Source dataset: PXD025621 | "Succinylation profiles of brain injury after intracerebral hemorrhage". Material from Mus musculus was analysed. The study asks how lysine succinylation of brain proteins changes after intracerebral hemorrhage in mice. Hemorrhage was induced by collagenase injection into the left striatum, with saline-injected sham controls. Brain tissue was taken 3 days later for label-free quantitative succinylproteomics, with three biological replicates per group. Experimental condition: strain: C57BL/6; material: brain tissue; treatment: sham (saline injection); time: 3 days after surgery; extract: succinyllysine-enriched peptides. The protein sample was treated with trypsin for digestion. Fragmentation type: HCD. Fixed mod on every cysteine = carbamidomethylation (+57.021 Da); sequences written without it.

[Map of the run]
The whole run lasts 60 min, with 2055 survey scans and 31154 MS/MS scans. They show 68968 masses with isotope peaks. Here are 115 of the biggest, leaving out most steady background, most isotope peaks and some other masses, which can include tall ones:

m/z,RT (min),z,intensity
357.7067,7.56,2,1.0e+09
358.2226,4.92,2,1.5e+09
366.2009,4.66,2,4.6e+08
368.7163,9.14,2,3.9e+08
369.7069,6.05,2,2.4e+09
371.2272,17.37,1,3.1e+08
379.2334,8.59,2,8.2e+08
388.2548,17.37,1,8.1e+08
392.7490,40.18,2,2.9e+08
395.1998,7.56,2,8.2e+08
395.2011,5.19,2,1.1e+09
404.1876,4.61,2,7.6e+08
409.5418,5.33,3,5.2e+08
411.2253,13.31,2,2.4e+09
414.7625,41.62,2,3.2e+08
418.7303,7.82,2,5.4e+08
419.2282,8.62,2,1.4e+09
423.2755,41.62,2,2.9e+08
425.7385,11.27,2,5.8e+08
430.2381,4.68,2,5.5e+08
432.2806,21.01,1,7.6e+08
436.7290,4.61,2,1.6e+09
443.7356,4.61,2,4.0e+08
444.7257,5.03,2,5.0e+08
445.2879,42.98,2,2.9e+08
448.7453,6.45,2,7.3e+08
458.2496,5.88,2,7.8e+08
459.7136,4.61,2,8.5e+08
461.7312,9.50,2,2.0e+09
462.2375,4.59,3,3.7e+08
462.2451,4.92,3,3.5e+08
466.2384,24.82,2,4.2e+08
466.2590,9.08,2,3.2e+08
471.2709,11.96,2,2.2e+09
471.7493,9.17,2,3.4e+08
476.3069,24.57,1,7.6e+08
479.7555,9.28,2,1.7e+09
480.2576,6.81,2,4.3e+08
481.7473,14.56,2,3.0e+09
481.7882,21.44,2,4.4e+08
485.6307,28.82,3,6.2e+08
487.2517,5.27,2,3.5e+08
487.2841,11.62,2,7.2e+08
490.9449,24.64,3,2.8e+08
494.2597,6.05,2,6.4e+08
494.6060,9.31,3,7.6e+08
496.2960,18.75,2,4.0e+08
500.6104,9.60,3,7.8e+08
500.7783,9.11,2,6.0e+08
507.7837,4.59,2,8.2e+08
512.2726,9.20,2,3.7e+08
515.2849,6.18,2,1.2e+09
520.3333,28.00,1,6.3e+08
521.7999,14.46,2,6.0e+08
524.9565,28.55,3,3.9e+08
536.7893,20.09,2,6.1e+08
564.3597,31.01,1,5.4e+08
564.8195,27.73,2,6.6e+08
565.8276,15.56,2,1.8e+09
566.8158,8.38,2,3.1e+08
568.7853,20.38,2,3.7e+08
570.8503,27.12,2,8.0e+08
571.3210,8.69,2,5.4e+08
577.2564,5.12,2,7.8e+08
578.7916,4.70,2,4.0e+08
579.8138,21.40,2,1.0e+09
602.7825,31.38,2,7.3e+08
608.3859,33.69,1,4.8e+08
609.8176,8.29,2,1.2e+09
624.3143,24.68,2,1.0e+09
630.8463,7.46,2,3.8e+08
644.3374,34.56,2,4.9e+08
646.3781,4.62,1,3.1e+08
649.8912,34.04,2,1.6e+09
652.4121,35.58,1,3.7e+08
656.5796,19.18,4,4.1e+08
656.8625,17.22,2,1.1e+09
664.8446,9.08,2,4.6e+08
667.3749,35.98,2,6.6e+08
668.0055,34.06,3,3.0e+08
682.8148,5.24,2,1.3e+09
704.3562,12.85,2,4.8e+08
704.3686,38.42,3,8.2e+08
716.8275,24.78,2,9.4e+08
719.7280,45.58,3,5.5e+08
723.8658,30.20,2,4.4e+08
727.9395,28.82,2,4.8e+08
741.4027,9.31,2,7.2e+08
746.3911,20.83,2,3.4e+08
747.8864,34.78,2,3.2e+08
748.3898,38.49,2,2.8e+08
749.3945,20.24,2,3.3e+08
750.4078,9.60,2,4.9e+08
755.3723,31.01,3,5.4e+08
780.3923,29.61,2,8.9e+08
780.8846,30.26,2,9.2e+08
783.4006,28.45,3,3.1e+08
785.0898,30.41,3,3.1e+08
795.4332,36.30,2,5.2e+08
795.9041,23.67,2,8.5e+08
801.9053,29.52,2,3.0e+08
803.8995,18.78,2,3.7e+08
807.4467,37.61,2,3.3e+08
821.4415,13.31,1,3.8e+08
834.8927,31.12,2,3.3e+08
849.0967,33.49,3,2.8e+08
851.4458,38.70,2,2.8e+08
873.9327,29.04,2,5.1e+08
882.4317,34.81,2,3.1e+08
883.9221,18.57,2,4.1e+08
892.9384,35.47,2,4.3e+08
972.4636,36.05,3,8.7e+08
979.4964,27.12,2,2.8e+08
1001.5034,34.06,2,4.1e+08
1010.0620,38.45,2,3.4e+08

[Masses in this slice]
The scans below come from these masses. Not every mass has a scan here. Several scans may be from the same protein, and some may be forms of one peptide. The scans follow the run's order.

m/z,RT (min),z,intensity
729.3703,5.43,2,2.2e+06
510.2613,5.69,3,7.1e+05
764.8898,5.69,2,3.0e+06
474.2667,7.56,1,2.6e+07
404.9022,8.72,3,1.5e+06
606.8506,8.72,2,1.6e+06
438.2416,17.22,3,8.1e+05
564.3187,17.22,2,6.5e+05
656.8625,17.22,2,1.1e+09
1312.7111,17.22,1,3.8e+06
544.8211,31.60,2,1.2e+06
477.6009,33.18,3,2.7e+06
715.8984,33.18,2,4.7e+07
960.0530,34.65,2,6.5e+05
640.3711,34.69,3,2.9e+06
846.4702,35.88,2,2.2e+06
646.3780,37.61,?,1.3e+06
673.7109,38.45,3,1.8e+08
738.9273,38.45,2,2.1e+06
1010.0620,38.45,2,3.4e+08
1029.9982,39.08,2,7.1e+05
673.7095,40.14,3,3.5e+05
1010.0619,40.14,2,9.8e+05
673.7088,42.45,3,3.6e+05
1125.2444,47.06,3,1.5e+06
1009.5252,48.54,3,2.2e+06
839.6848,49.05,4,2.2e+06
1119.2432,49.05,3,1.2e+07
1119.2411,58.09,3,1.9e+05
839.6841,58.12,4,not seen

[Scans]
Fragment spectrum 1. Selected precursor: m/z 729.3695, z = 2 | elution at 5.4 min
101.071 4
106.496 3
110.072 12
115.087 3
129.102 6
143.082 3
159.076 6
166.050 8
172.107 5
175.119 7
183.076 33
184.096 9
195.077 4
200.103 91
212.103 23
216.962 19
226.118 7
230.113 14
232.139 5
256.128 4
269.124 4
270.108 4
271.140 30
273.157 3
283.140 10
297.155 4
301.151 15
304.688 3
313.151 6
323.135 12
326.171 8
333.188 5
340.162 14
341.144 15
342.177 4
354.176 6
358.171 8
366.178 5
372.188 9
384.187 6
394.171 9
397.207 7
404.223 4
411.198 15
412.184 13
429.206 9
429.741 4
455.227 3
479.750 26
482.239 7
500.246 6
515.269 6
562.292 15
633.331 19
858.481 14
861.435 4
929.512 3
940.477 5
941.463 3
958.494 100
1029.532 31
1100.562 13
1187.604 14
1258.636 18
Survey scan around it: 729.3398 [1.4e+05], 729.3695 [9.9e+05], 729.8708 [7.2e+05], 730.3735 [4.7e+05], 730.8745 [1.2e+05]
Assignment: AQASAAPK(+100.02)AGTATGR 0.90
Protein: ATP synthase F(1) complex catalytic subunit beta, mitochondrial (Atp5f1b, P56480)
What each peak is:
  175.119 y1
  232.139 y2
  333.188 y3
  404.223 y4
  562.292 y6
  633.331 y7
  861.435 y8
  958.494 y9
  479.750 y9++
  1029.532 y10
  515.269 y10++
  1100.562 y11
  1187.604 y12
  1258.636 y13
  200.103 b2
  271.140 b3
  358.171 b4
  429.206 b5
  500.246 b6
  940.477 y9-H2O
  941.463 y9-NH3
  183.076 b2-NH3
  340.162 b4-H2O
  341.144 b4-NH3
  411.198 b5-H2O
  412.184 b5-NH3
  482.239 b6-H2O
  172.107 a2
  115.087 internal-AA-CO
  143.082 internal-AA
  159.076 internal-AS
  212.103 internal-ASA-H2O
  230.113 internal-ASA
  301.151 internal-ASAA
  326.171 internal-PK(+100.02)
  397.207 internal-APK(+100.02)
  101.071 imm Q

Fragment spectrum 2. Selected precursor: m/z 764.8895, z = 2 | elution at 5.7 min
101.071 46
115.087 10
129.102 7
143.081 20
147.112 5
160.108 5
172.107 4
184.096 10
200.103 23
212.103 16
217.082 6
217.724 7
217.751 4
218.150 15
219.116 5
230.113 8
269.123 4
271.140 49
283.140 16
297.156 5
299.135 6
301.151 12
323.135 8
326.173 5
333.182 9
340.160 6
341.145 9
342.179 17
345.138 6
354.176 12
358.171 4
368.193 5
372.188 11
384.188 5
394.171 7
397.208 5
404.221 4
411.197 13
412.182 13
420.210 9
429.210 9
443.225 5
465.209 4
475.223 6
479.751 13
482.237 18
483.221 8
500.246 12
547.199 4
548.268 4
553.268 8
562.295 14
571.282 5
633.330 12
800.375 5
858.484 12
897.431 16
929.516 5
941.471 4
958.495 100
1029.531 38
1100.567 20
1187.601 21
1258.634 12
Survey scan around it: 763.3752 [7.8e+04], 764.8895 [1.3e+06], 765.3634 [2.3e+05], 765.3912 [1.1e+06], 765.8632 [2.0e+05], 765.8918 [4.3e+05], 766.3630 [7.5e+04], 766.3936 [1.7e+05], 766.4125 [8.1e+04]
Relative to scan 1, this peptide measures about 71.04 Da heavier. The peaks in common include scan 1's y6, y7, y9, y9++, y10, y11, y12 and y13. Moved by the same mass: scan 1's b2 to 271.140 (b3 here), b3 to 342.179 (b4 here), b4 to 429.210 (b5 here), b5 to 500.246 (b6 here), b6 to 571.282 (b7 here).
Assignment: AAQASAAPK(+100.02)AGTATGR 0.90
Protein: ATP synthase F(1) complex catalytic subunit beta, mitochondrial (Atp5f1b, P56480)
What each peak is:
  404.221 y4
  562.295 y6
  633.330 y7
  958.495 y9
  479.751 y9++
  1029.531 y10
  1100.567 y11
  1187.601 y12
  1258.634 y13
  143.081 b2
  271.140 b3
  342.179 b4
  429.210 b5
  500.246 b6
  571.282 b7
  941.471 y9-NH3
  411.197 b5-H2O
  412.182 b5-NH3
  482.237 b6-H2O
  483.221 b6-NH3
  553.268 b7-H2O
  115.087 a2
  172.107 internal-AQ-CO
  200.103 internal-AQ
  212.103 internal-ASA-H2O
  230.113 internal-ASA
  301.151 internal-ASAA
  326.173 internal-PK(+100.02)
  358.171 internal-AQAS
  397.208 internal-APK(+100.02)
  101.071 imm Q

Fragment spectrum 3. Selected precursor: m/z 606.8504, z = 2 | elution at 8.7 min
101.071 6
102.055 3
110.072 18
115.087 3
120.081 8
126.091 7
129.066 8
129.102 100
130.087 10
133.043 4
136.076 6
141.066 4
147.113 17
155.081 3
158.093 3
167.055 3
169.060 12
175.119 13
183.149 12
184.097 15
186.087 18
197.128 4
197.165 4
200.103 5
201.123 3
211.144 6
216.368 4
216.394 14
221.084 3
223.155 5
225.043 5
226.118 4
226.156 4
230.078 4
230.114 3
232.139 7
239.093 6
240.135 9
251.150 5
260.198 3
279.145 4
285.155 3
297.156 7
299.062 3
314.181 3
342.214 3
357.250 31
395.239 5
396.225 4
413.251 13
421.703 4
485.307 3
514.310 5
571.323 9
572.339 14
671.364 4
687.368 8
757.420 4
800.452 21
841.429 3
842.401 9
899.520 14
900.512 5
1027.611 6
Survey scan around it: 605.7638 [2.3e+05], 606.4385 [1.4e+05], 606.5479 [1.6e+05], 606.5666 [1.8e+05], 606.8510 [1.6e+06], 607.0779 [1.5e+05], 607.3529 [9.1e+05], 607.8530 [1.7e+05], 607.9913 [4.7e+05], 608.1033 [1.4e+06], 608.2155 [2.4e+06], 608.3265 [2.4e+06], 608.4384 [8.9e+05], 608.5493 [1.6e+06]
Assignment: GQKVLDSGAPIK 0.99
Protein: ATP synthase F(1) complex catalytic subunit beta, mitochondrial (Atp5f1b, P56480)
What each peak is:
  147.113 y1
  260.198 y2
  357.250 y3
  485.307 y5
  572.339 y6
  687.368 y7
  800.452 y8
  899.520 y9
  1027.611 y10
  514.310 y10++
  186.087 b2
  314.181 b3
  413.251 b4
  129.102 y1-H2O
  130.087 y1-NH3
  169.060 b2-NH3
  297.156 b3-NH3
  395.239 b4-H2O
  396.225 b4-NH3
  158.093 a2
  226.118 internal-GAP
  101.071 imm Q

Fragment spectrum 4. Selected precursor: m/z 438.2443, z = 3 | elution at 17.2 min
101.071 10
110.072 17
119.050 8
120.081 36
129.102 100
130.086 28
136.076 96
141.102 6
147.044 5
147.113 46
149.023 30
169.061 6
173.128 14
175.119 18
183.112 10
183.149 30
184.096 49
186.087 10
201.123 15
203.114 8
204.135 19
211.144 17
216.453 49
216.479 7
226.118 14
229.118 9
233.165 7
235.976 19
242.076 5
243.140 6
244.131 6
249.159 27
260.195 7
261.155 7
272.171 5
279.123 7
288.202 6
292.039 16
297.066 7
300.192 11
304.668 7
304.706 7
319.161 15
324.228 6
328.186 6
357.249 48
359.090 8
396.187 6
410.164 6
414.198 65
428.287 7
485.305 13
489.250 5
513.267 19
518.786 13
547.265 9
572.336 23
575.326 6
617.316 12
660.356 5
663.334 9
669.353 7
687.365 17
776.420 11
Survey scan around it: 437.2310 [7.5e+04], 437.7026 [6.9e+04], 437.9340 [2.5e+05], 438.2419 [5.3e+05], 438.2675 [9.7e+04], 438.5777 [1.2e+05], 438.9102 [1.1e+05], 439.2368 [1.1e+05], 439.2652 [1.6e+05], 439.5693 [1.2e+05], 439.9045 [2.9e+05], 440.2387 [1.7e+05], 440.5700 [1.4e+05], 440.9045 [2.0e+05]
Relative to scan 3, the neutral mass is about 100.02 Da heavier. The peaks in common include scan 3's b2, y1, y2, y3, y5, y6 and y7. Shifted by that mass: that scan's b3 to 414.198, b4 to 513.267.
Assignment: GQK(+100.02)VLDSGAPIK 0.90
Protein: ATP synthase F(1) complex catalytic subunit beta, mitochondrial (Atp5f1b, P56480)
What each peak is:
  147.113 y1
  260.195 y2
  357.249 y3
  428.287 y4
  485.305 y5
  572.336 y6
  687.365 y7
  186.087 b2
  414.198 b3
  513.267 b4
  129.102 y1-H2O
  130.086 y1-NH3
  669.353 y7-H2O
  169.061 b2-NH3
  396.187 b3-H2O
  226.118 internal-GAP
  328.186 internal-VLD
  101.071 imm Q

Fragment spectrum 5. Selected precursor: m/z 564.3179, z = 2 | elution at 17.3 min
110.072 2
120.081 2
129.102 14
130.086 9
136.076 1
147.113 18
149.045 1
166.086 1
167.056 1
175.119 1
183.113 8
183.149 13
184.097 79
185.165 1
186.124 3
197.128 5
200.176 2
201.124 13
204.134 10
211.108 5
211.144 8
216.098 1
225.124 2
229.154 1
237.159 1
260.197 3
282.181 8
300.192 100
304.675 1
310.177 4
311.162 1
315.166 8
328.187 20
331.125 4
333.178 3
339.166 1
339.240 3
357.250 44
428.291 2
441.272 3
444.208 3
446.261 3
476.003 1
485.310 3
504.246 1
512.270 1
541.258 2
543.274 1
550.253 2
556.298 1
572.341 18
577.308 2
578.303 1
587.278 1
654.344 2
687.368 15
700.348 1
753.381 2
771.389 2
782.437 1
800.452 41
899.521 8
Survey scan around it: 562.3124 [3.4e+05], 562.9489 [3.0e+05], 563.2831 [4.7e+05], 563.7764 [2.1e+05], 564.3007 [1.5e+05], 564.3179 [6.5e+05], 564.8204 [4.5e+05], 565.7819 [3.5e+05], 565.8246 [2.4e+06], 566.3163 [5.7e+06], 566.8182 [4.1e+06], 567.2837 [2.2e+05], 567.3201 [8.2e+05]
Against scan 4, this peptide measures about 185.09 Da lighter. The two peak together, so the shorter may have broken off the longer in the ion source. Shared peaks include that scan's y1, y2, y3, y4, y5, y6 and y7. Shifted by that mass: scan 4's b4 to 328.187 (b2 here).
Assignment: K(+100.02)VLDSGAPIK 0.90
Protein: ATP synthase F(1) complex catalytic subunit beta, mitochondrial (Atp5f1b, P56480)
What each peak is:
  147.113 y1
  260.197 y2
  357.250 y3
  428.291 y4
  485.310 y5
  572.341 y6
  687.368 y7
  800.452 y8
  899.521 y9
  328.187 b2
  441.272 b3
  556.298 b4
  700.348 b6
  771.389 b7
  129.102 y1-H2O
  130.086 y1-NH3
  339.240 y3-H2O
  782.437 y8-H2O
  310.177 b2-H2O
  311.162 b2-NH3
  753.381 b7-H2O
  201.124 a1
  300.192 a2
  183.149 internal-PI-CO
  211.144 internal-PI
  216.098 internal-SGA
  282.181 internal-API
  331.125 internal-DSGA

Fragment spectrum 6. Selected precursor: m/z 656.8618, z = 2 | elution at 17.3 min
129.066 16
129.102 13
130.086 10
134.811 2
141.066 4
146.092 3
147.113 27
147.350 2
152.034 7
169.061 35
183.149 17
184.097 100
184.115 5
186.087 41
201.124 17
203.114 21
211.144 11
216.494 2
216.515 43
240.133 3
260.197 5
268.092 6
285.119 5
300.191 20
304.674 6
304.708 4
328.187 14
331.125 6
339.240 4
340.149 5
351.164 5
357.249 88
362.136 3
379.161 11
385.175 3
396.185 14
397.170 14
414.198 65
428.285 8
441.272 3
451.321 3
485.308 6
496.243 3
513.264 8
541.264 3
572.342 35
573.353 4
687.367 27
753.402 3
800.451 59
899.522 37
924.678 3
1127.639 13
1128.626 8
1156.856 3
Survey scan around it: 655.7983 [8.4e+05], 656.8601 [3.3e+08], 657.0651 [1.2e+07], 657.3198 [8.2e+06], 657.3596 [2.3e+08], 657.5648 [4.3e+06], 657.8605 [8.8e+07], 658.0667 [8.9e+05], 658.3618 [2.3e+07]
The same neutral mass as scan 4, at another charge and at about the same time. Shared peaks include that scan's b4, y1, y2, y3, y4, y5, y6 and y7.
Assignment: GQK(+100.02)VLDSGAPIK 0.99
Protein: ATP synthase F(1) complex catalytic subunit beta, mitochondrial (Atp5f1b, P56480)
What each peak is:
  147.113 y1
  260.197 y2
  357.249 y3
  428.285 y4
  485.308 y5
  572.342 y6
  687.367 y7
  800.451 y8
  899.522 y9
  1127.639 y10
  186.087 b2
  414.198 b3
  513.264 b4
  129.102 y1-H2O
  130.086 y1-NH3
  339.240 y3-H2O
  169.061 b2-NH3
  396.185 b3-H2O
  397.170 b3-NH3
  496.243 b4-NH3
  129.066 internal-GA
  183.149 internal-PI-CO
  211.144 internal-PI
  300.191 internal-K(+100.02)V-CO
  328.187 internal-K(+100.02)V
  331.125 internal-DSGA
  441.272 internal-K(+100.02)VL

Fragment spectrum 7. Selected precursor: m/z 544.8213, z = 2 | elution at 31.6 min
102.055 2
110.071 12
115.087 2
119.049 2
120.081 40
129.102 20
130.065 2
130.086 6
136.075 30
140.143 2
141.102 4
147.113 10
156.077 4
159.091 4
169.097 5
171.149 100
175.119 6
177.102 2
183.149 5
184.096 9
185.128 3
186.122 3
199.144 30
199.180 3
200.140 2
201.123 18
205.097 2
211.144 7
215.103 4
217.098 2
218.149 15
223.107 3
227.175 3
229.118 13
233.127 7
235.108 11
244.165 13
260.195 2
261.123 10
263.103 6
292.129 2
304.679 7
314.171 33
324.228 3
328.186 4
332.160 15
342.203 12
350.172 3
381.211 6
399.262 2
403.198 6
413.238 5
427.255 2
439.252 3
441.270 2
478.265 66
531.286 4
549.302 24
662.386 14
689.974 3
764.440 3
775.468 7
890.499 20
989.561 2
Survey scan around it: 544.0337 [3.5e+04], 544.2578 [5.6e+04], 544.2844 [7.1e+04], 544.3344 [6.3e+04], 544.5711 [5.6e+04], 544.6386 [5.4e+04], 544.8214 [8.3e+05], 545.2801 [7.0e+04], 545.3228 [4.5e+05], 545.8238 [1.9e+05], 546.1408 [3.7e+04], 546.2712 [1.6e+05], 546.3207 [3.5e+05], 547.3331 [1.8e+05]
Assignment: VVDLLAPYAK 0.99
Protein: ATP synthase F(1) complex catalytic subunit beta, mitochondrial (Atp5f1b, P56480)
What each peak is:
  147.113 y1
  218.149 y2
  381.211 y3
  478.265 y4
  549.302 y5
  662.386 y6
  775.468 y7
  890.499 y8
  989.561 y9
  199.144 b2
  314.171 b3
  427.255 b4
  129.102 y1-H2O
  130.086 y1-NH3
  200.140 y2-H2O
  201.123 y2-NH3
  171.149 a2
  399.262 a4
  141.102 internal-AP-CO
  169.097 internal-AP
  185.128 internal-LA
  199.180 internal-LL-CO
  215.103 internal-VD
  227.175 internal-LL
  229.118 internal-DL
  233.127 internal-PY-CO
  235.108 internal-YA
  261.123 internal-PY
  328.186 internal-VDL
  332.160 internal-APY
  342.203 internal-DLL
  403.198 internal-APYA
  413.238 internal-DLLA
  441.270 internal-VDLL
  136.075 imm Y

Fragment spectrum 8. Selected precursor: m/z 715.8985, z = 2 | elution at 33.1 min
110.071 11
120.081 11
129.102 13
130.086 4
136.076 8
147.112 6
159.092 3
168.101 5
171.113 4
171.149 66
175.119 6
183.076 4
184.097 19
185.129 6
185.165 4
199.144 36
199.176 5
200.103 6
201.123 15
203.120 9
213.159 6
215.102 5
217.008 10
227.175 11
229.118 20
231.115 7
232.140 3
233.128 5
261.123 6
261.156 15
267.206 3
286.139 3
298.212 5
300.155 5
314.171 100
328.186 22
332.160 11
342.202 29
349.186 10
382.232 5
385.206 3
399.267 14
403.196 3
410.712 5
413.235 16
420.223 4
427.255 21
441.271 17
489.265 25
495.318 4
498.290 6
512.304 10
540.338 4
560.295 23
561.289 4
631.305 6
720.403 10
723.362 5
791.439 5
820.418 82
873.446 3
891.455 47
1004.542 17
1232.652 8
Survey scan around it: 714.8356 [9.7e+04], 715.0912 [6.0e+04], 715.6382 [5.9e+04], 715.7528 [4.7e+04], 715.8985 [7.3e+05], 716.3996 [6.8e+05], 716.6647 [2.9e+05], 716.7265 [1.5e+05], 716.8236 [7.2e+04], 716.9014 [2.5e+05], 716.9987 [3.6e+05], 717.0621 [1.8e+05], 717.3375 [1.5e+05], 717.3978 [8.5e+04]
Relative to scan 7, the neutral mass is about 342.15 Da heavier. Recurring here: scan 7's b2, b3, b4 and y1. Moved by the same mass: scan 7's y3 to 723.362 (y6 here), y4 to 820.418 (y7 here), y5 to 891.455 (y8 here), y6 to 1004.542 (y9 here), y8 to 1232.652 (y11 here).
Assignment: VVDLLAPYAK(+100.02)GGK 0.99
Protein: ATP synthase F(1) complex catalytic subunit beta, mitochondrial (Atp5f1b, P56480)
What each peak is:
  147.112 y1
  261.156 y3
  489.265 y4
  723.362 y6
  820.418 y7
  410.712 y7++
  891.455 y8
  1004.542 y9
  1232.652 y11
  199.144 b2
  314.171 b3
  427.255 b4
  540.338 b5
  129.102 y1-H2O
  130.086 y1-NH3
  171.149 a2
  185.129 internal-LA
  201.123 internal-DL-CO
  215.102 internal-VD
  227.175 internal-LL
  229.118 internal-DL
  233.128 internal-PY-CO
  261.123 internal-PY
  286.139 internal-K(+100.02)G
  298.212 internal-LLA
  300.155 internal-AK(+100.02)
  328.186 internal-VDL
  332.160 internal-APY
  342.202 internal-DLL
  403.196 internal-APYA
  441.271 internal-VDLL
  136.076 imm Y

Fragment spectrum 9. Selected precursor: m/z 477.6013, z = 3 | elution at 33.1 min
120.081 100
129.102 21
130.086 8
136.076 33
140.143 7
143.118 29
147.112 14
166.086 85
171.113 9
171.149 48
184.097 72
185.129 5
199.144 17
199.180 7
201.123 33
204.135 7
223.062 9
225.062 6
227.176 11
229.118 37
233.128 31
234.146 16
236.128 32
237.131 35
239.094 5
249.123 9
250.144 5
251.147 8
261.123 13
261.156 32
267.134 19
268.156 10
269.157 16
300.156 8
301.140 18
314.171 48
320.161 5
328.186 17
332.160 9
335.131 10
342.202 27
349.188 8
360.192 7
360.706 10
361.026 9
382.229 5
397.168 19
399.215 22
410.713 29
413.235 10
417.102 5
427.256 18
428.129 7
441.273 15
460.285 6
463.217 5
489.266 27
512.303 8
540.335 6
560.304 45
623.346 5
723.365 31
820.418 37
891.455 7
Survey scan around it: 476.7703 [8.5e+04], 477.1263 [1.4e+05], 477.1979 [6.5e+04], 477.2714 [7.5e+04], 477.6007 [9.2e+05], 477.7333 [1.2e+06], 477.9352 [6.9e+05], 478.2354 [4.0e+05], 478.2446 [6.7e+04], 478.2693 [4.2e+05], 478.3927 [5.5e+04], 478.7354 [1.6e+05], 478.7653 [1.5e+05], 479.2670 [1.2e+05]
Same neutral mass as scan 8, at another charge and at about the same time. Shared peaks include scan 8's b5, y1, y3, y4, y6, y7, y7++ and y8.
Assignment: VVDLLAPYAK(+100.02)GGK 0.99
Protein: ATP synthase F(1) complex catalytic subunit beta, mitochondrial (Atp5f1b, P56480)
What each peak is:
  147.112 y1
  204.135 y2
  261.156 y3
  489.266 y4
  560.304 y5
  723.365 y6
  820.418 y7
  410.713 y7++
  891.455 y8
  199.144 b2
  314.171 b3
  427.256 b4
  540.335 b5
  129.102 y1-H2O
  130.086 y1-NH3
  171.149 a2
  328.186 internal-VDL
  332.160 internal-APY
  342.202 internal-DLL
  441.273 internal-VDLL
  463.217 internal-YAK(+100.02)
  136.076 imm Y

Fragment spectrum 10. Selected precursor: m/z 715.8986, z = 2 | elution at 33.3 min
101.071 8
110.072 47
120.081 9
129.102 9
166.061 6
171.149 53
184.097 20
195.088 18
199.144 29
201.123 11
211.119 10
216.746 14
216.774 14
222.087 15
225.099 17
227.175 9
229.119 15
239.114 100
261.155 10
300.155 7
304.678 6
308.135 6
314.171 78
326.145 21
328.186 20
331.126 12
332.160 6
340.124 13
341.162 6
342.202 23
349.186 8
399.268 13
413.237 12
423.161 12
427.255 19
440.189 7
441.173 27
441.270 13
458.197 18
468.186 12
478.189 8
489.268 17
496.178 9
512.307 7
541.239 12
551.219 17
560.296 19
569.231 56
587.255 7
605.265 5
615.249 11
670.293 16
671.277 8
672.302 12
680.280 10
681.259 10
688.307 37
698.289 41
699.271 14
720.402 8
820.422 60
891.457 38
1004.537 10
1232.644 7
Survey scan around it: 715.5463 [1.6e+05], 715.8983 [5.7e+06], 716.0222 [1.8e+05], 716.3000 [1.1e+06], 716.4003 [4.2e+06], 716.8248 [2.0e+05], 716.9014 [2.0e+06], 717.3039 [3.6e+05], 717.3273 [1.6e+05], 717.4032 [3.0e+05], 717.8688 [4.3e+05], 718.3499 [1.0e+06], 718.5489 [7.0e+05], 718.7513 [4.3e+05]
The same precursor as scan 8 and at about the same time. Recurring here: that scan's b3, b4, y3, y4, y7, y8, y9 and y11.
Assignment: VVDLLAPYAK(+100.02)GGK 0.98
Protein: ATP synthase F(1) complex catalytic subunit beta, mitochondrial (Atp5f1b, P56480)
What each peak is:
  261.155 y3
  489.268 y4
  560.296 y5
  820.422 y7
  891.457 y8
  1004.537 y9
  1232.644 y11
  199.144 b2
  314.171 b3
  427.255 b4
  129.102 y1-H2O
  171.149 a2
  328.186 internal-VDL
  332.160 internal-APY
  342.202 internal-DLL
  413.237 internal-DLLA
  441.270 internal-VDLL

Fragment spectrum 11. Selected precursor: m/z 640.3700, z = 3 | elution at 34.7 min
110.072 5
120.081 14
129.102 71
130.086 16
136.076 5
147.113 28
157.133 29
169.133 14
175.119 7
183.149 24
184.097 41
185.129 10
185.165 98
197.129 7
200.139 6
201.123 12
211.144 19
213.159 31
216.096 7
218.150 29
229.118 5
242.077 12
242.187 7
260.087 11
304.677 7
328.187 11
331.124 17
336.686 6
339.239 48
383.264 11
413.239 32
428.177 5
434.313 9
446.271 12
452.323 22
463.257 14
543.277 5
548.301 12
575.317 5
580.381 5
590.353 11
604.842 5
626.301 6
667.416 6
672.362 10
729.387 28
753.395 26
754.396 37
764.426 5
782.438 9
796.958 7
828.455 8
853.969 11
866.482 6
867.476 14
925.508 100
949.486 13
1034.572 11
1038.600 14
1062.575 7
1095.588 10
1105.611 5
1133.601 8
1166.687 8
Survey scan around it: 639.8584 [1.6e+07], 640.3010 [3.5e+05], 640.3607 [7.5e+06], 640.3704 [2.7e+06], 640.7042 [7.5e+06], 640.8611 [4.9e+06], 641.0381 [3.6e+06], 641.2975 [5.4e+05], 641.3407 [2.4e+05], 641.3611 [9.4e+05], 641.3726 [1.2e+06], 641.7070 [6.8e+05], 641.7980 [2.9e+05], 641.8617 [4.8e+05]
Assignment: VLDSGAPIKIPVGPETLGR 0.99
Protein: ATP synthase F(1) complex catalytic subunit beta, mitochondrial (Atp5f1b, P56480)
What each peak is:
  175.119 y1
  446.271 y4
  575.317 y5
  672.362 y6
  336.686 y6++
  729.387 y7
  828.455 y8
  925.508 y9
  463.257 y9++
  1038.600 y10
  1166.687 y11
  853.969 y17++
  213.159 b2
  328.187 b3
  543.277 b6
  185.165 a2
  216.096 internal-SGA
  242.077 internal-DSG-H2O
  260.087 internal-DSG
  331.124 internal-DSGA
  339.239 internal-PIK
  452.323 internal-PIKI

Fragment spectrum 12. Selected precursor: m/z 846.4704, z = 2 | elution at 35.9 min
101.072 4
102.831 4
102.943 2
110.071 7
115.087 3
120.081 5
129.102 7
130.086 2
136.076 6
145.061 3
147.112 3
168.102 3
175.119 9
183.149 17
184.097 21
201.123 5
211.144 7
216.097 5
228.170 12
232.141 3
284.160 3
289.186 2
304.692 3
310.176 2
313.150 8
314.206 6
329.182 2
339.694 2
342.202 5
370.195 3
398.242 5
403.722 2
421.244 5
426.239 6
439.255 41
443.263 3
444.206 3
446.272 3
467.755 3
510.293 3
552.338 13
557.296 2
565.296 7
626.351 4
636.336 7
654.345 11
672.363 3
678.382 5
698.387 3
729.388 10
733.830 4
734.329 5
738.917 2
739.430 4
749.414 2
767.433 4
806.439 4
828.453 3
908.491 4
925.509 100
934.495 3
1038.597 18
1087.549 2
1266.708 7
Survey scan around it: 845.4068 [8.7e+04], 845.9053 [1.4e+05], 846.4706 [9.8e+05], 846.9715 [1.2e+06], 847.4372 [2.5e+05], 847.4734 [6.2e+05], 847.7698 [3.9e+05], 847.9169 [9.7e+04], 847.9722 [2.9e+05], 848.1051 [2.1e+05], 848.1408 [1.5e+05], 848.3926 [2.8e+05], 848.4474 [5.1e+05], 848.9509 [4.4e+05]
Against scan 11, the neutral mass is about 227.16 Da lighter. Shared peaks include that scan's y1, y4, y6, y7, y8, y9 and y10.
Assignment: SGAPIK(+100.02)IPVGPETLGR 0.90
Protein: ATP synthase F(1) complex catalytic subunit beta, mitochondrial (Atp5f1b, P56480)
What each peak is:
  175.119 y1
  232.141 y2
  446.272 y4
  672.363 y6
  729.388 y7
  828.453 y8
  925.509 y9
  1038.597 y10
  1266.708 y11
  738.917 y13++
  145.061 b2
  216.097 b3
  313.150 b4
  426.239 b5
  654.345 b6
  767.433 b7
  908.491 y9-NH3
  636.336 b6-H2O
  749.414 b7-H2O
  398.242 a5
  626.351 a6
  739.430 a7
  183.149 internal-PI-CO
  211.144 internal-PI
  314.206 internal-IK(+100.02)-CO
  342.202 internal-IK(+100.02)
  439.255 internal-PIK(+100.02)
  510.293 internal-APIK(+100.02)
  552.338 internal-PIK(+100.02)I

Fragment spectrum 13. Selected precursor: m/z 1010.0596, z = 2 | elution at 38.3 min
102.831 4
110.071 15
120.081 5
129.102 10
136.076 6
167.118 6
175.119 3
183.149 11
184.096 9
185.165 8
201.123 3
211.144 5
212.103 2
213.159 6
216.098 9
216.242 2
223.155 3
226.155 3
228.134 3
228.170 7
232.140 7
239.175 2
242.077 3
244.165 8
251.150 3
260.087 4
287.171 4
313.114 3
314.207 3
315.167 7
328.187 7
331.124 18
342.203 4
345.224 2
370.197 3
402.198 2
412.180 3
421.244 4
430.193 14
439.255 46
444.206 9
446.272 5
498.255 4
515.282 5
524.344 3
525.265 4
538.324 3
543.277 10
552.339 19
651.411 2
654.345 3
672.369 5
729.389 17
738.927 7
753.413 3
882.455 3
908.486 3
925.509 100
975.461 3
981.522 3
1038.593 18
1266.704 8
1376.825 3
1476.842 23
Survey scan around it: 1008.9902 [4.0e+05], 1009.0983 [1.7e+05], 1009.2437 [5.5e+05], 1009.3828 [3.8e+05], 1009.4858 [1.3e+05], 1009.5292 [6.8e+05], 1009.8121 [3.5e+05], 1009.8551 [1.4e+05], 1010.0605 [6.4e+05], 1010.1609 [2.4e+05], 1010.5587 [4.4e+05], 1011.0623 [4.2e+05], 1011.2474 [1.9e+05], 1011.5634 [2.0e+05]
Relative to scan 11, the neutral mass is about 100.02 Da heavier. The peaks in common include scan 11's b3, b6, y1, y4, y6, y7, y9 and y10. Moved by the same mass: that scan's y11 to 1266.704.
Assignment: VLDSGAPIK(+100.02)IPVGPETLGR 0.99
Protein: ATP synthase F(1) complex catalytic subunit beta, mitochondrial (Atp5f1b, P56480)
What each peak is:
  175.119 y1
  232.140 y2
  345.224 y3
  446.272 y4
  672.369 y6
  729.389 y7
  925.509 y9
  1038.593 y10
  1266.704 y11
  1476.842 y13
  738.927 y13++
  213.159 b2
  328.187 b3
  543.277 b6
  753.413 b8
  981.522 b9
  908.486 y9-NH3
  525.265 b6-H2O
  185.165 a2
  515.282 a6
  183.149 internal-PI-CO
  211.144 internal-PI
  216.098 internal-SGA
  242.077 internal-DSG-H2O
  260.087 internal-DSG
  314.207 internal-IK(+100.02)-CO
  331.124 internal-DSGA
  342.203 internal-IK(+100.02)
  439.255 internal-PIK(+100.02)
  498.255 internal-PETLG
  538.324 internal-K(+100.02)IPV
  552.339 internal-PIK(+100.02)I

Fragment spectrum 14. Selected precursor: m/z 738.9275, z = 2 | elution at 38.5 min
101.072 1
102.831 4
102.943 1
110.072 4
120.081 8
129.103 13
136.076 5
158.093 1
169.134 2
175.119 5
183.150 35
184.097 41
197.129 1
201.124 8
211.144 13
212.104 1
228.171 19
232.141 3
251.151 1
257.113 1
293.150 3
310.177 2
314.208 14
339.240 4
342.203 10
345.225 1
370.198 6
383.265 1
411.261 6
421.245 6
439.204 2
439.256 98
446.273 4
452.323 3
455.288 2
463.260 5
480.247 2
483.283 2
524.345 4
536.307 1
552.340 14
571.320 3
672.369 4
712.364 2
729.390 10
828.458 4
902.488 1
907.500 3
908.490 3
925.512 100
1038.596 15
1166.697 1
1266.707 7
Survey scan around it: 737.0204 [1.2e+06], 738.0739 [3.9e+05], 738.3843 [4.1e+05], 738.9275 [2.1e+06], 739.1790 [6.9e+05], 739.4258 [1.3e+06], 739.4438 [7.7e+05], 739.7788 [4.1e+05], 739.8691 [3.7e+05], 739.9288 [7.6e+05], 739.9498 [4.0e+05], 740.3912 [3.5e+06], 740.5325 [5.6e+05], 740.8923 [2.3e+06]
Compared with scan 12, the neutral mass is about 215.09 Da lighter. The peaks in common include scan 12's y2, y4, y6, y7, y8, y9, y10 and y11. Shifted by that mass: scan 12's b6 to 439.256 (b3 here), b7 to 552.340 (b4 here).
Assignment: PIK(+100.02)IPVGPETLGR 0.90
Protein: ATP synthase F(1) complex catalytic subunit beta, mitochondrial (Atp5f1b, P56480)
What each peak is:
  175.119 y1
  232.141 y2
  345.225 y3
  446.273 y4
  672.369 y6
  729.390 y7
  828.458 y8
  925.512 y9
  463.260 y9++
  1038.596 y10
  1266.707 y11
  211.144 b2
  439.256 b3
  552.340 b4
  158.093 y1-NH3
  712.364 y7-NH3
  907.500 y9-H2O
  908.490 y9-NH3
  421.245 b3-H2O
  183.150 a2
  411.261 a3
  524.345 a4
  169.134 internal-PV-CO
  197.129 internal-PV
  314.208 internal-IK(+100.02)-CO
  342.203 internal-IK(+100.02)
  455.288 internal-IK(+100.02)I
  480.247 internal-PVGPE

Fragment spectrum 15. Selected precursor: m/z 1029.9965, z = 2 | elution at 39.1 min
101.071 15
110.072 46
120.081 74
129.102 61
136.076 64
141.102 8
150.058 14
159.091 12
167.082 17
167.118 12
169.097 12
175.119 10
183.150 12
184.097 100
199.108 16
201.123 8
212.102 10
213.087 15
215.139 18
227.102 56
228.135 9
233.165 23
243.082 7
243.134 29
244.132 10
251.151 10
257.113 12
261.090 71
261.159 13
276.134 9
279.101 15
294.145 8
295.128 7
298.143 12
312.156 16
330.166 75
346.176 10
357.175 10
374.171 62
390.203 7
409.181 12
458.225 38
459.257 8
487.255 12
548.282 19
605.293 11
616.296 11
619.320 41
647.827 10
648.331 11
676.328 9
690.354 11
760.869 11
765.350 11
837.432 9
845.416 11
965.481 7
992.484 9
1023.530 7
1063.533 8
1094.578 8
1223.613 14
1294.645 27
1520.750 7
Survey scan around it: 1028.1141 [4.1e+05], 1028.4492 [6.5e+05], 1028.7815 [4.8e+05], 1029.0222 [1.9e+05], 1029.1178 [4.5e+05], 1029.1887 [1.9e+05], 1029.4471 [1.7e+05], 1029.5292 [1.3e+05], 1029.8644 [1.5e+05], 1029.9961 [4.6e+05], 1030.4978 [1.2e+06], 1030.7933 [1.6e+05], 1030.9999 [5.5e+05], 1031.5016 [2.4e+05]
Assignment: TK(+100.02)QFAPIHAEAPEFIEM 0.90
Protein: ATP synthase F(1) complex catalytic subunit beta, mitochondrial (Atp5f1b, P56480)
What each peak is:
  150.058 y1
  279.101 y2
  765.350 y6
  330.166 b2
  458.225 b3
  605.293 b4
  676.328 b5
  1023.530 b8
  1094.578 b9
  1223.613 b10
  1294.645 b11
  647.827 b11++
  1520.750 b13
  760.869 b13++
  261.090 y2-H2O
  374.171 y3-H2O
  312.156 b2-H2O
  141.102 internal-AP-CO
  169.097 internal-AP
  199.108 internal-PE-CO
  215.139 internal-IE-CO
  227.102 internal-PE
  233.165 internal-FI-CO
  243.134 internal-IE
  251.151 internal-IH
  261.159 internal-FI
  276.134 internal-QF
  298.143 internal-EAP
  357.175 internal-K(+100.02)Q
  390.203 internal-EFI
  409.181 internal-HAEA
  487.255 internal-PEFI
  548.282 internal-PIHAE
  616.296 internal-PEFIE
  619.320 internal-PIHAEA
  101.071 imm Q
  110.072 imm H
  120.081 imm F
  648.331 b11++ isotope

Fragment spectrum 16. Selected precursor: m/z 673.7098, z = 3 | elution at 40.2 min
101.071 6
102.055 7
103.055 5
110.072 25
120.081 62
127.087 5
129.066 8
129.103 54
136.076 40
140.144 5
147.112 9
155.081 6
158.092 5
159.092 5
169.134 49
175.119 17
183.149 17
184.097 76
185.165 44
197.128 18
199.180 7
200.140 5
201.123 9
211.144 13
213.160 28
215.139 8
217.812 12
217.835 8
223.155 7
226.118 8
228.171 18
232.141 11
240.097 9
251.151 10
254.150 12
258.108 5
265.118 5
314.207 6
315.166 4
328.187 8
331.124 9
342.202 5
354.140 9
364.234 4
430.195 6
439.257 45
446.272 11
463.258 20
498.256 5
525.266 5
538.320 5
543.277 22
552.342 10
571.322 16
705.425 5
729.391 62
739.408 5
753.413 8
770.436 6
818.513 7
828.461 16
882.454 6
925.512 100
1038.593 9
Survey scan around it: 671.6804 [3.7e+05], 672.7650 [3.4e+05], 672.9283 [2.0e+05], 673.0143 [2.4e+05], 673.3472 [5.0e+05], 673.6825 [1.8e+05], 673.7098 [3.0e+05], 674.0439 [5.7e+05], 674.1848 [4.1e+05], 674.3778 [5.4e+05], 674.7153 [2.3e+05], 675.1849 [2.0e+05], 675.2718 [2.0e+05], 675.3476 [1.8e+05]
Same neutral mass as scan 13, in a different charge state, but 2 min later. Shared peaks include scan 13's b6, b8, y1, y2, y4, y7, y9 and y10.
Assignment: VLDSGAPIK(+100.02)IPVGPETLGR 0.99
Protein: ATP synthase F(1) complex catalytic subunit beta, mitochondrial (Atp5f1b, P56480)
What each peak is:
  175.119 y1
  232.141 y2
  446.272 y4
  729.391 y7
  828.461 y8
  925.512 y9
  463.258 y9++
  1038.593 y10
  213.160 b2
  328.187 b3
  543.277 b6
  753.413 b8
  158.092 y1-NH3
  525.266 b6-H2O
  185.165 a2
  226.118 internal-GAP
  254.150 internal-PVG
  331.124 internal-DSGA
  439.257 internal-PIK(+100.02)
  498.256 internal-PETLG
  538.320 internal-K(+100.02)IPV
  552.342 internal-PIK(+100.02)I
  102.055 imm E

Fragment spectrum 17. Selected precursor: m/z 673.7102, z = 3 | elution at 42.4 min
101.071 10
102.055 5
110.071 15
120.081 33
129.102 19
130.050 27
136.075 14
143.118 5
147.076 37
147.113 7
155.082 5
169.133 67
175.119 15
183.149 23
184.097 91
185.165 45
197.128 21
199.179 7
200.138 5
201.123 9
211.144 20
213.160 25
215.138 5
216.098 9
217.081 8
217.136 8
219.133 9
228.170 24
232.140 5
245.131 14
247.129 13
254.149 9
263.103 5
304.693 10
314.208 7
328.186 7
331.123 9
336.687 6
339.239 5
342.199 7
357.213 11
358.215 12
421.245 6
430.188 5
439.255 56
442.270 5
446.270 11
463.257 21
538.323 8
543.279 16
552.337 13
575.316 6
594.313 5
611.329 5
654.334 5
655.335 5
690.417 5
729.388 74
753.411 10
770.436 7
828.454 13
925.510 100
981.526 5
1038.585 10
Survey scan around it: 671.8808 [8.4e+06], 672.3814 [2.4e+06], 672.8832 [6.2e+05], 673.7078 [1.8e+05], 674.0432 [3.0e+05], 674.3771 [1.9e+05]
The same precursor as scan 16, but 2 min later. Recurring here: that scan's y1, y2, y4, y7, y8, y9, y9++ and y10.
Assignment: VLDSGAPIK(+100.02)IPVGPETLGR 0.99
Protein: ATP synthase F(1) complex catalytic subunit beta, mitochondrial (Atp5f1b, P56480)
What each peak is:
  175.119 y1
  232.140 y2
  446.270 y4
  575.316 y5
  336.687 y6++
  729.388 y7
  828.454 y8
  925.510 y9
  463.257 y9++
  1038.585 y10
  213.160 b2
  328.186 b3
  543.279 b6
  753.411 b8
  981.526 b9
  655.335 y6-NH3
  185.165 a2
  216.098 internal-SGA
  254.149 internal-PVG
  331.123 internal-DSGA
  439.255 internal-PIK(+100.02)
  538.323 internal-K(+100.02)IPV
  552.337 internal-PIK(+100.02)I
  102.055 imm E

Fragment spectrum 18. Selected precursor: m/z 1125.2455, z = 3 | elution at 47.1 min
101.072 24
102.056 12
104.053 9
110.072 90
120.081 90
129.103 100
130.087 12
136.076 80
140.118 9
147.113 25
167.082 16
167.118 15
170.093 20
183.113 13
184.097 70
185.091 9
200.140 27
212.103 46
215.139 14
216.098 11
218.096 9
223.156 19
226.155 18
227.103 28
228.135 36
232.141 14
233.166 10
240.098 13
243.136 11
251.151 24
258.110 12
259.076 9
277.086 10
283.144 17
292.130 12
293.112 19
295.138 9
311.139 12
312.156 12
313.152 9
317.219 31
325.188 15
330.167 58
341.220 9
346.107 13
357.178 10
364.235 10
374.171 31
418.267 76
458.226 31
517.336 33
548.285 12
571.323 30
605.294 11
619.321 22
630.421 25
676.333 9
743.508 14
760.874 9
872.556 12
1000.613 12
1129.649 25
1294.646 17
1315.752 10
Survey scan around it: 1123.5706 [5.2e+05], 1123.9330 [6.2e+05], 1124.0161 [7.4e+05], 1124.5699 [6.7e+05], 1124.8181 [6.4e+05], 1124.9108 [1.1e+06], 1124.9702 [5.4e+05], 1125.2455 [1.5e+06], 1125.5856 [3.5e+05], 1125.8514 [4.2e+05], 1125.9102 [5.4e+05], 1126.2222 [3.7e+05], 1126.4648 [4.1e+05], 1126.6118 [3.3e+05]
Assignment: TK(+100.02)QFAPIHAEAPEFIEM(+15.99)SVEQEILVTGIK isolated at M+2 0.90
Protein: ATP synthase F(1) complex catalytic subunit beta, mitochondrial (Atp5f1b, P56480)
What each peak is:
  147.113 y1
  317.219 y3
  418.267 y4
  517.336 y5
  630.421 y6
  743.508 y7
  1000.613 y9
  1129.649 y10
  1315.752 y12
  330.167 b2
  458.226 b3
  605.294 b4
  676.333 b5
  1294.646 b11
  760.874 b13++
  129.103 y1-H2O
  130.087 y1-NH3
  312.156 b2-H2O
  215.139 internal-IE-CO
  223.156 internal-IH-CO
  227.103 internal-PE
  240.098 internal-EQ-H2O
  243.136 internal-IE
  251.151 internal-IH
  258.110 internal-EQ
  259.076 internal-EM(+15.99)-H2O
  277.086 internal-EM(+15.99)
  357.178 internal-K(+100.02)Q
  374.171 internal-PEF
  548.285 internal-PIHAE
  619.321 internal-PIHAEA
  101.072 imm Q
  102.056 imm E
  104.053 imm M
  110.072 imm H
  120.081 imm F

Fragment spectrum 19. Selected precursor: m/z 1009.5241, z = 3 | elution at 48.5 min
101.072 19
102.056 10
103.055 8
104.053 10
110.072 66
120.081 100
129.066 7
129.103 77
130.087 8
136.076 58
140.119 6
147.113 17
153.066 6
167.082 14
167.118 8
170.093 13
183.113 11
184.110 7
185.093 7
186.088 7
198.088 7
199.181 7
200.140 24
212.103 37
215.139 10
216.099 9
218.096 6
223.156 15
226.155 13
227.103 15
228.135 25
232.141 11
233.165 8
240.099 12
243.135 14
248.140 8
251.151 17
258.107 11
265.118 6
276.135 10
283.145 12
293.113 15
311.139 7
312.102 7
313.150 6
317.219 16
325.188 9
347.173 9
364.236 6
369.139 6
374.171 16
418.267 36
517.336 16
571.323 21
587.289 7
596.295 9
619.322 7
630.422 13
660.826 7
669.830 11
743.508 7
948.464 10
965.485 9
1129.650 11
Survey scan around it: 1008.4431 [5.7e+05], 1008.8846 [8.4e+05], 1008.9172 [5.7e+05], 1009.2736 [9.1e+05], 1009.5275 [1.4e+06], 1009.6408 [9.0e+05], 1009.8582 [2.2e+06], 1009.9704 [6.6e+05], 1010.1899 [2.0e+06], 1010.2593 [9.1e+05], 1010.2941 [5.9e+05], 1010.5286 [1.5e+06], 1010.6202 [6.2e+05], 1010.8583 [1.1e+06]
Assignment: QFAPIHAEAPEFIEMSVEQEILVTGIK 0.90
Protein: ATP synthase F(1) complex catalytic subunit beta, mitochondrial (Atp5f1b, P56480)
What each peak is:
  147.113 y1
  317.219 y3
  418.267 y4
  517.336 y5
  630.422 y6
  743.508 y7
  1129.650 y10
  276.135 b2
  347.173 b3
  965.485 b9
  596.295 b11++
  669.830 b12++
  129.103 y1-H2O
  130.087 y1-NH3
  948.464 b9-NH3
  587.289 b11-H2O++
  660.826 b12-H2O++
  101.072 a1
  248.140 a2
  215.139 internal-IE-CO
  223.156 internal-IH-CO
  227.103 internal-PE
  240.099 internal-EQ-H2O
  243.135 internal-IE
  251.151 internal-IH
  258.107 internal-EQ
  374.171 internal-PEF
  619.322 internal-PIHAEA
  102.056 imm E
  104.053 imm M
  110.072 imm H
  120.081 imm F

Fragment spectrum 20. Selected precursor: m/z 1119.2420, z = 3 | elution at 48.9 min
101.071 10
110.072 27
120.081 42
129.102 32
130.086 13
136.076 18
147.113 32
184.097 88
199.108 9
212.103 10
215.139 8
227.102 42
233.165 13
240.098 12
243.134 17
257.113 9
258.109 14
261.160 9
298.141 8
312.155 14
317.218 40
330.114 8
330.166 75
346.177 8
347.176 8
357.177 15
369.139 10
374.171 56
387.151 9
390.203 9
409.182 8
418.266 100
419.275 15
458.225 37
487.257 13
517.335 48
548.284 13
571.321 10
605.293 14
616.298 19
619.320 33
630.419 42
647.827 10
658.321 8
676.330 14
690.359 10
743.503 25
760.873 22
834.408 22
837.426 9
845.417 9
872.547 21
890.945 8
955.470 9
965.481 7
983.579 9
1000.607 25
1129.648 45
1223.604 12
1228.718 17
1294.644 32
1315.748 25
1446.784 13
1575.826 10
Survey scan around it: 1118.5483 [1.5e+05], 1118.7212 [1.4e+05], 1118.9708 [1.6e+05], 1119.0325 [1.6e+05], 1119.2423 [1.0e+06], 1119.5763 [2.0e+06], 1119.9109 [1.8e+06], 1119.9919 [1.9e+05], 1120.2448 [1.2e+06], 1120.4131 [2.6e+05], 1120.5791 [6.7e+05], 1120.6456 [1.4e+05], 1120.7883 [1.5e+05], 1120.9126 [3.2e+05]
Relative to scan 15, the neutral mass is about 1296.73 Da heavier. Shared peaks include scan 15's b2, b3, b4, b5, b10, b11, b11++ and b13++. Shifted by that mass: scan 15's y1 to 1446.784 (y13 here), y2 to 1575.826 (y14 here).
Assignment: TK(+100.02)QFAPIHAEAPEFIEMSVEQEILVTGIK 0.99
Protein: ATP synthase F(1) complex catalytic subunit beta, mitochondrial (Atp5f1b, P56480)
What each peak is:
  147.113 y1
  317.218 y3
  418.266 y4
  517.335 y5
  630.419 y6
  743.503 y7
  872.547 y8
  1000.607 y9
  1129.648 y10
  1228.718 y11
  1315.748 y12
  1446.784 y13
  1575.826 y14
  330.166 b2
  458.225 b3
  605.293 b4
  676.330 b5
  1223.604 b10
  1294.644 b11
  647.827 b11++
  760.873 b13++
  834.408 b14++
  890.945 b15++
  955.470 b16++
  129.102 y1-H2O
  130.086 y1-NH3
  983.579 y9-NH3
  312.155 b2-H2O
  658.321 b5-H2O
  199.108 internal-PE-CO
  215.139 internal-IE-CO
  227.102 internal-PE
  233.165 internal-FI-CO
  240.098 internal-EQ-H2O
  243.134 internal-IE
  258.109 internal-EQ
  261.160 internal-FI
  298.141 internal-EAP
  357.177 internal-K(+100.02)Q
  369.139 internal-EQE-H2O
  374.171 internal-PEF
  387.151 internal-EQE
  390.203 internal-EFI
  409.182 internal-HAEA
  487.257 internal-PEFI
  548.284 internal-PIHAE
  616.298 internal-PEFIE
  619.320 internal-PIHAEA
  101.071 imm Q
  110.072 imm H
  120.081 imm F

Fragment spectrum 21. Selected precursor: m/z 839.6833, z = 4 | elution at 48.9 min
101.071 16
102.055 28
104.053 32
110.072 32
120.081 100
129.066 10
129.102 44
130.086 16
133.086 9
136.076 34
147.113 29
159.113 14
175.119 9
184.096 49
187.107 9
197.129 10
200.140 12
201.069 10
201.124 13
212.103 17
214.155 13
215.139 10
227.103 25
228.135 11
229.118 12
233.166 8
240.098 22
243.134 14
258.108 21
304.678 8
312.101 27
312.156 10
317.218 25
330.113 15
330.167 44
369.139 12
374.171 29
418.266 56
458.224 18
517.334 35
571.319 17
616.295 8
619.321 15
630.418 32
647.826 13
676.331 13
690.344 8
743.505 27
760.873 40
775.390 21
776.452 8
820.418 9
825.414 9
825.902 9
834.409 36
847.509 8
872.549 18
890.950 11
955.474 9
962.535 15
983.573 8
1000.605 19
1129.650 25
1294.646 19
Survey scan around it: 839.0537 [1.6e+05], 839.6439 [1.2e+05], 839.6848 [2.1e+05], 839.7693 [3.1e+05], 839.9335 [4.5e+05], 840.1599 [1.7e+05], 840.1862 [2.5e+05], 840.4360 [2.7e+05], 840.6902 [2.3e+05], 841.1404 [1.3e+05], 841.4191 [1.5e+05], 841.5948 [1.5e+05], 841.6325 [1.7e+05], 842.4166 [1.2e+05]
The same neutral mass as scan 20, in a different charge state and at about the same time. The peaks in common include scan 20's y3, y4, y5, y6, y7, y8, y9 and y10.
Assignment: TK(+100.02)QFAPIHAEAPEFIEMSVEQEILVTGIK 0.99
Protein: ATP synthase F(1) complex catalytic subunit beta, mitochondrial (Atp5f1b, P56480)
What each peak is:
  147.113 y1
  317.218 y3
  159.113 y3++
  418.266 y4
  517.334 y5
  630.418 y6
  743.505 y7
  872.549 y8
  1000.605 y9
  1129.650 y10
  330.167 b2
  458.224 b3
  676.331 b5
  1294.646 b11
  647.826 b11++
  760.873 b13++
  834.409 b14++
  890.950 b15++
  955.474 b16++
  129.102 y1-H2O
  130.086 y1-NH3
  201.124 y4-NH3++
  983.573 y9-NH3
  312.156 b2-H2O
  825.902 b14-NH3++
  187.107 internal-SV
  215.139 internal-IE-CO
  227.103 internal-PE
  229.118 internal-VE
  240.098 internal-EQ-H2O
  243.134 internal-IE
  258.108 internal-EQ
  374.171 internal-PEF
  616.295 internal-PEFIE
  619.321 internal-PIHAEA
  101.071 imm Q
  102.055 imm E
  104.053 imm M
  110.072 imm H
  120.081 imm F

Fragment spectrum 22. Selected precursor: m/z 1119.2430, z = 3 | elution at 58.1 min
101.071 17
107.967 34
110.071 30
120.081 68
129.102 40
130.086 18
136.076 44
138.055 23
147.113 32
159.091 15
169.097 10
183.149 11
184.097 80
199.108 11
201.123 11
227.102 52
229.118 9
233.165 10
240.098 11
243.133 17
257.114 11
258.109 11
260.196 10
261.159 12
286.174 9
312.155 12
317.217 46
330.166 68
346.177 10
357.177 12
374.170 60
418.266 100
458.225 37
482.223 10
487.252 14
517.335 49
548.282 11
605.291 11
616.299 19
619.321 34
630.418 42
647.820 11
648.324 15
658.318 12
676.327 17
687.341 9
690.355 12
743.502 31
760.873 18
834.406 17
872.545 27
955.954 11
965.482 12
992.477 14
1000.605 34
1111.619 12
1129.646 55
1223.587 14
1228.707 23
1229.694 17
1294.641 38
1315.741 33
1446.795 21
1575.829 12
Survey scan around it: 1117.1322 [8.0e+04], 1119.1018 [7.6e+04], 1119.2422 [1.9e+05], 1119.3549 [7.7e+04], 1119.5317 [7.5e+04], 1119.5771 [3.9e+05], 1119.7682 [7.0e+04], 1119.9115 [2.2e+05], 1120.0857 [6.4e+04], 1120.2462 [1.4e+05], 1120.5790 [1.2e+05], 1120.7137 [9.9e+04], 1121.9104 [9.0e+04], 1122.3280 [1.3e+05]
The same precursor as scan 20, but 9 min later. Shared peaks include that scan's y7, y8, y9, y10, y11, y12, y13 and y14.
Assignment: TK(+100.02)QFAPIHAEAPEFIEMSVEQEILVTGIK 0.99
Protein: ATP synthase F(1) complex catalytic subunit beta, mitochondrial (Atp5f1b, P56480)
What each peak is:
  147.113 y1
  260.196 y2
  317.217 y3
  418.266 y4
  517.335 y5
  630.418 y6
  743.502 y7
  872.545 y8
  1000.605 y9
  1129.646 y10
  1228.707 y11
  1315.741 y12
  1446.795 y13
  1575.829 y14
  330.166 b2
  458.225 b3
  605.291 b4
  676.327 b5
  1294.641 b11
  647.820 b11++
  760.873 b13++
  834.406 b14++
  129.102 y1-H2O
  130.086 y1-NH3
  201.123 y4-NH3++
  312.155 b2-H2O
  658.318 b5-H2O
  687.341 b12-H2O++
  169.097 internal-AP
  199.108 internal-PE-CO
  227.102 internal-PE
  229.118 internal-VE
  233.165 internal-FI-CO
  240.098 internal-EQ-H2O
  243.133 internal-IE
  258.109 internal-EQ
  261.159 internal-FI
  357.177 internal-K(+100.02)Q
  374.170 internal-PEF
  487.252 internal-PEFI
  548.282 internal-PIHAE
  616.299 internal-PEFIE
  619.321 internal-PIHAEA
  101.071 imm Q
  110.071 imm H
  120.081 imm F
  648.324 b11++ isotope

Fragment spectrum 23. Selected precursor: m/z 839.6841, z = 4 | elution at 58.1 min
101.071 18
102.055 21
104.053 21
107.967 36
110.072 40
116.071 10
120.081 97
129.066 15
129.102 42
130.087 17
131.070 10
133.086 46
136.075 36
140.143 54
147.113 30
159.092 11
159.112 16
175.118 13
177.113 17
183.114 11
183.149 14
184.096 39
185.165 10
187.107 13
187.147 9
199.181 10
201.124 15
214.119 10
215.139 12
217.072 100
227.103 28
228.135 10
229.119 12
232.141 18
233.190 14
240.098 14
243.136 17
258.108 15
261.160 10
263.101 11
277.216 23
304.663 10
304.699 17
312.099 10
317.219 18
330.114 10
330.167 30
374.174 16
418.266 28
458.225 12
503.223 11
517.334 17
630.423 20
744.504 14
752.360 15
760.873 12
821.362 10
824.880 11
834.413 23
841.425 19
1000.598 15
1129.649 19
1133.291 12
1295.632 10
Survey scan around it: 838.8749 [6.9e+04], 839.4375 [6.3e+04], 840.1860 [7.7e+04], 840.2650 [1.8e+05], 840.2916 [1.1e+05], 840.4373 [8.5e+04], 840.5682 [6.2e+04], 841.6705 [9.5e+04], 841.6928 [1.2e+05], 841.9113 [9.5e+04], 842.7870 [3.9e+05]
Same neutral mass as scan 22, at another charge and at about the same time. The peaks in common include scan 22's b14++, y1, y3, y4, y5, y6, y9 and y10.
Assignment: TK(+100.02)QFAPIHAEAPEFIEMSVEQEILVTGIK 0.90
Protein: ATP synthase F(1) complex catalytic subunit beta, mitochondrial (Atp5f1b, P56480)
What each peak is:
  147.113 y1
  317.219 y3
  159.112 y3++
  418.266 y4
  517.334 y5
  630.423 y6
  1000.598 y9
  1129.649 y10
  330.167 b2
  458.225 b3
  760.873 b13++
  834.413 b14++
  129.102 y1-H2O
  130.087 y1-NH3
  201.124 y4-NH3++
  752.360 b13-NH3++
  374.174 internal-PEF
  101.071 imm Q
  102.055 imm E
  104.053 imm M
  110.072 imm H
  120.081 imm F

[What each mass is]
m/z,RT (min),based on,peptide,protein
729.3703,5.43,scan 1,AQASAAPK(+100.02)AGTATGR,Atp5f1b
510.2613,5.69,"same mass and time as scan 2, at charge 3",AAQASAAPK(+100.02)AGTATGR,Atp5f1b
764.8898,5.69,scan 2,AAQASAAPK(+100.02)AGTATGR,Atp5f1b
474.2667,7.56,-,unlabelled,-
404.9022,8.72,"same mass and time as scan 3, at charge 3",GQKVLDSGAPIK,Atp5f1b
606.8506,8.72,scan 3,GQKVLDSGAPIK,Atp5f1b
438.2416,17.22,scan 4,GQK(+100.02)VLDSGAPIK,Atp5f1b
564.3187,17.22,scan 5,K(+100.02)VLDSGAPIK,Atp5f1b
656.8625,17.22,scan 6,GQK(+100.02)VLDSGAPIK,Atp5f1b
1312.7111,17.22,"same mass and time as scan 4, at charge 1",GQK(+100.02)VLDSGAPIK,Atp5f1b
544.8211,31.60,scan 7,VVDLLAPYAK,Atp5f1b
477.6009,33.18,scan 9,VVDLLAPYAK(+100.02)GGK,Atp5f1b
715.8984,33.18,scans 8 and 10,VVDLLAPYAK(+100.02)GGK,Atp5f1b
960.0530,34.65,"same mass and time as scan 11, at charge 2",VLDSGAPIKIPVGPETLGR,Atp5f1b
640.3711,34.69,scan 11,VLDSGAPIKIPVGPETLGR,Atp5f1b
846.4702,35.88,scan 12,SGAPIK(+100.02)IPVGPETLGR,Atp5f1b
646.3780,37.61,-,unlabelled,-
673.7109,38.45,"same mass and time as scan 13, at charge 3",VLDSGAPIK(+100.02)IPVGPETLGR,Atp5f1b
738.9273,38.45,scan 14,PIK(+100.02)IPVGPETLGR,Atp5f1b
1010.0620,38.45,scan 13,VLDSGAPIK(+100.02)IPVGPETLGR,Atp5f1b
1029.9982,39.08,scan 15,TK(+100.02)QFAPIHAEAPEFIEM,Atp5f1b
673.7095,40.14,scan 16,VLDSGAPIK(+100.02)IPVGPETLGR,Atp5f1b
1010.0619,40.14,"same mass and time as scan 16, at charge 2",VLDSGAPIK(+100.02)IPVGPETLGR,Atp5f1b
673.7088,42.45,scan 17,VLDSGAPIK(+100.02)IPVGPETLGR,Atp5f1b
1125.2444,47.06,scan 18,TK(+100.02)QFAPIHAEAPEFIEM(+15.99)SVEQEILVTGIK isolated at M+2,Atp5f1b
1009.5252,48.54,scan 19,QFAPIHAEAPEFIEMSVEQEILVTGIK,Atp5f1b
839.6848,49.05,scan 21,TK(+100.02)QFAPIHAEAPEFIEMSVEQEILVTGIK,Atp5f1b
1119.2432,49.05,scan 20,TK(+100.02)QFAPIHAEAPEFIEMSVEQEILVTGIK,Atp5f1b
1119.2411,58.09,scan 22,TK(+100.02)QFAPIHAEAPEFIEMSVEQEILVTGIK,Atp5f1b
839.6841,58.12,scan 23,TK(+100.02)QFAPIHAEAPEFIEMSVEQEILVTGIK,Atp5f1b

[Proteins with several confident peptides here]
- Scans 1, 2, 3, 4, 5, 6, 7, 8, 9, 10, 11, 12, 13, 14, 15, 16, 17, 18, 19, 20, 21, 22 and 23: 12 peptides of ATP synthase F(1) complex catalytic subunit beta, mitochondrial (Atp5f1b, P56480). These scans cover residues 47-62, 122-143 and 160-201 of its 529 residues.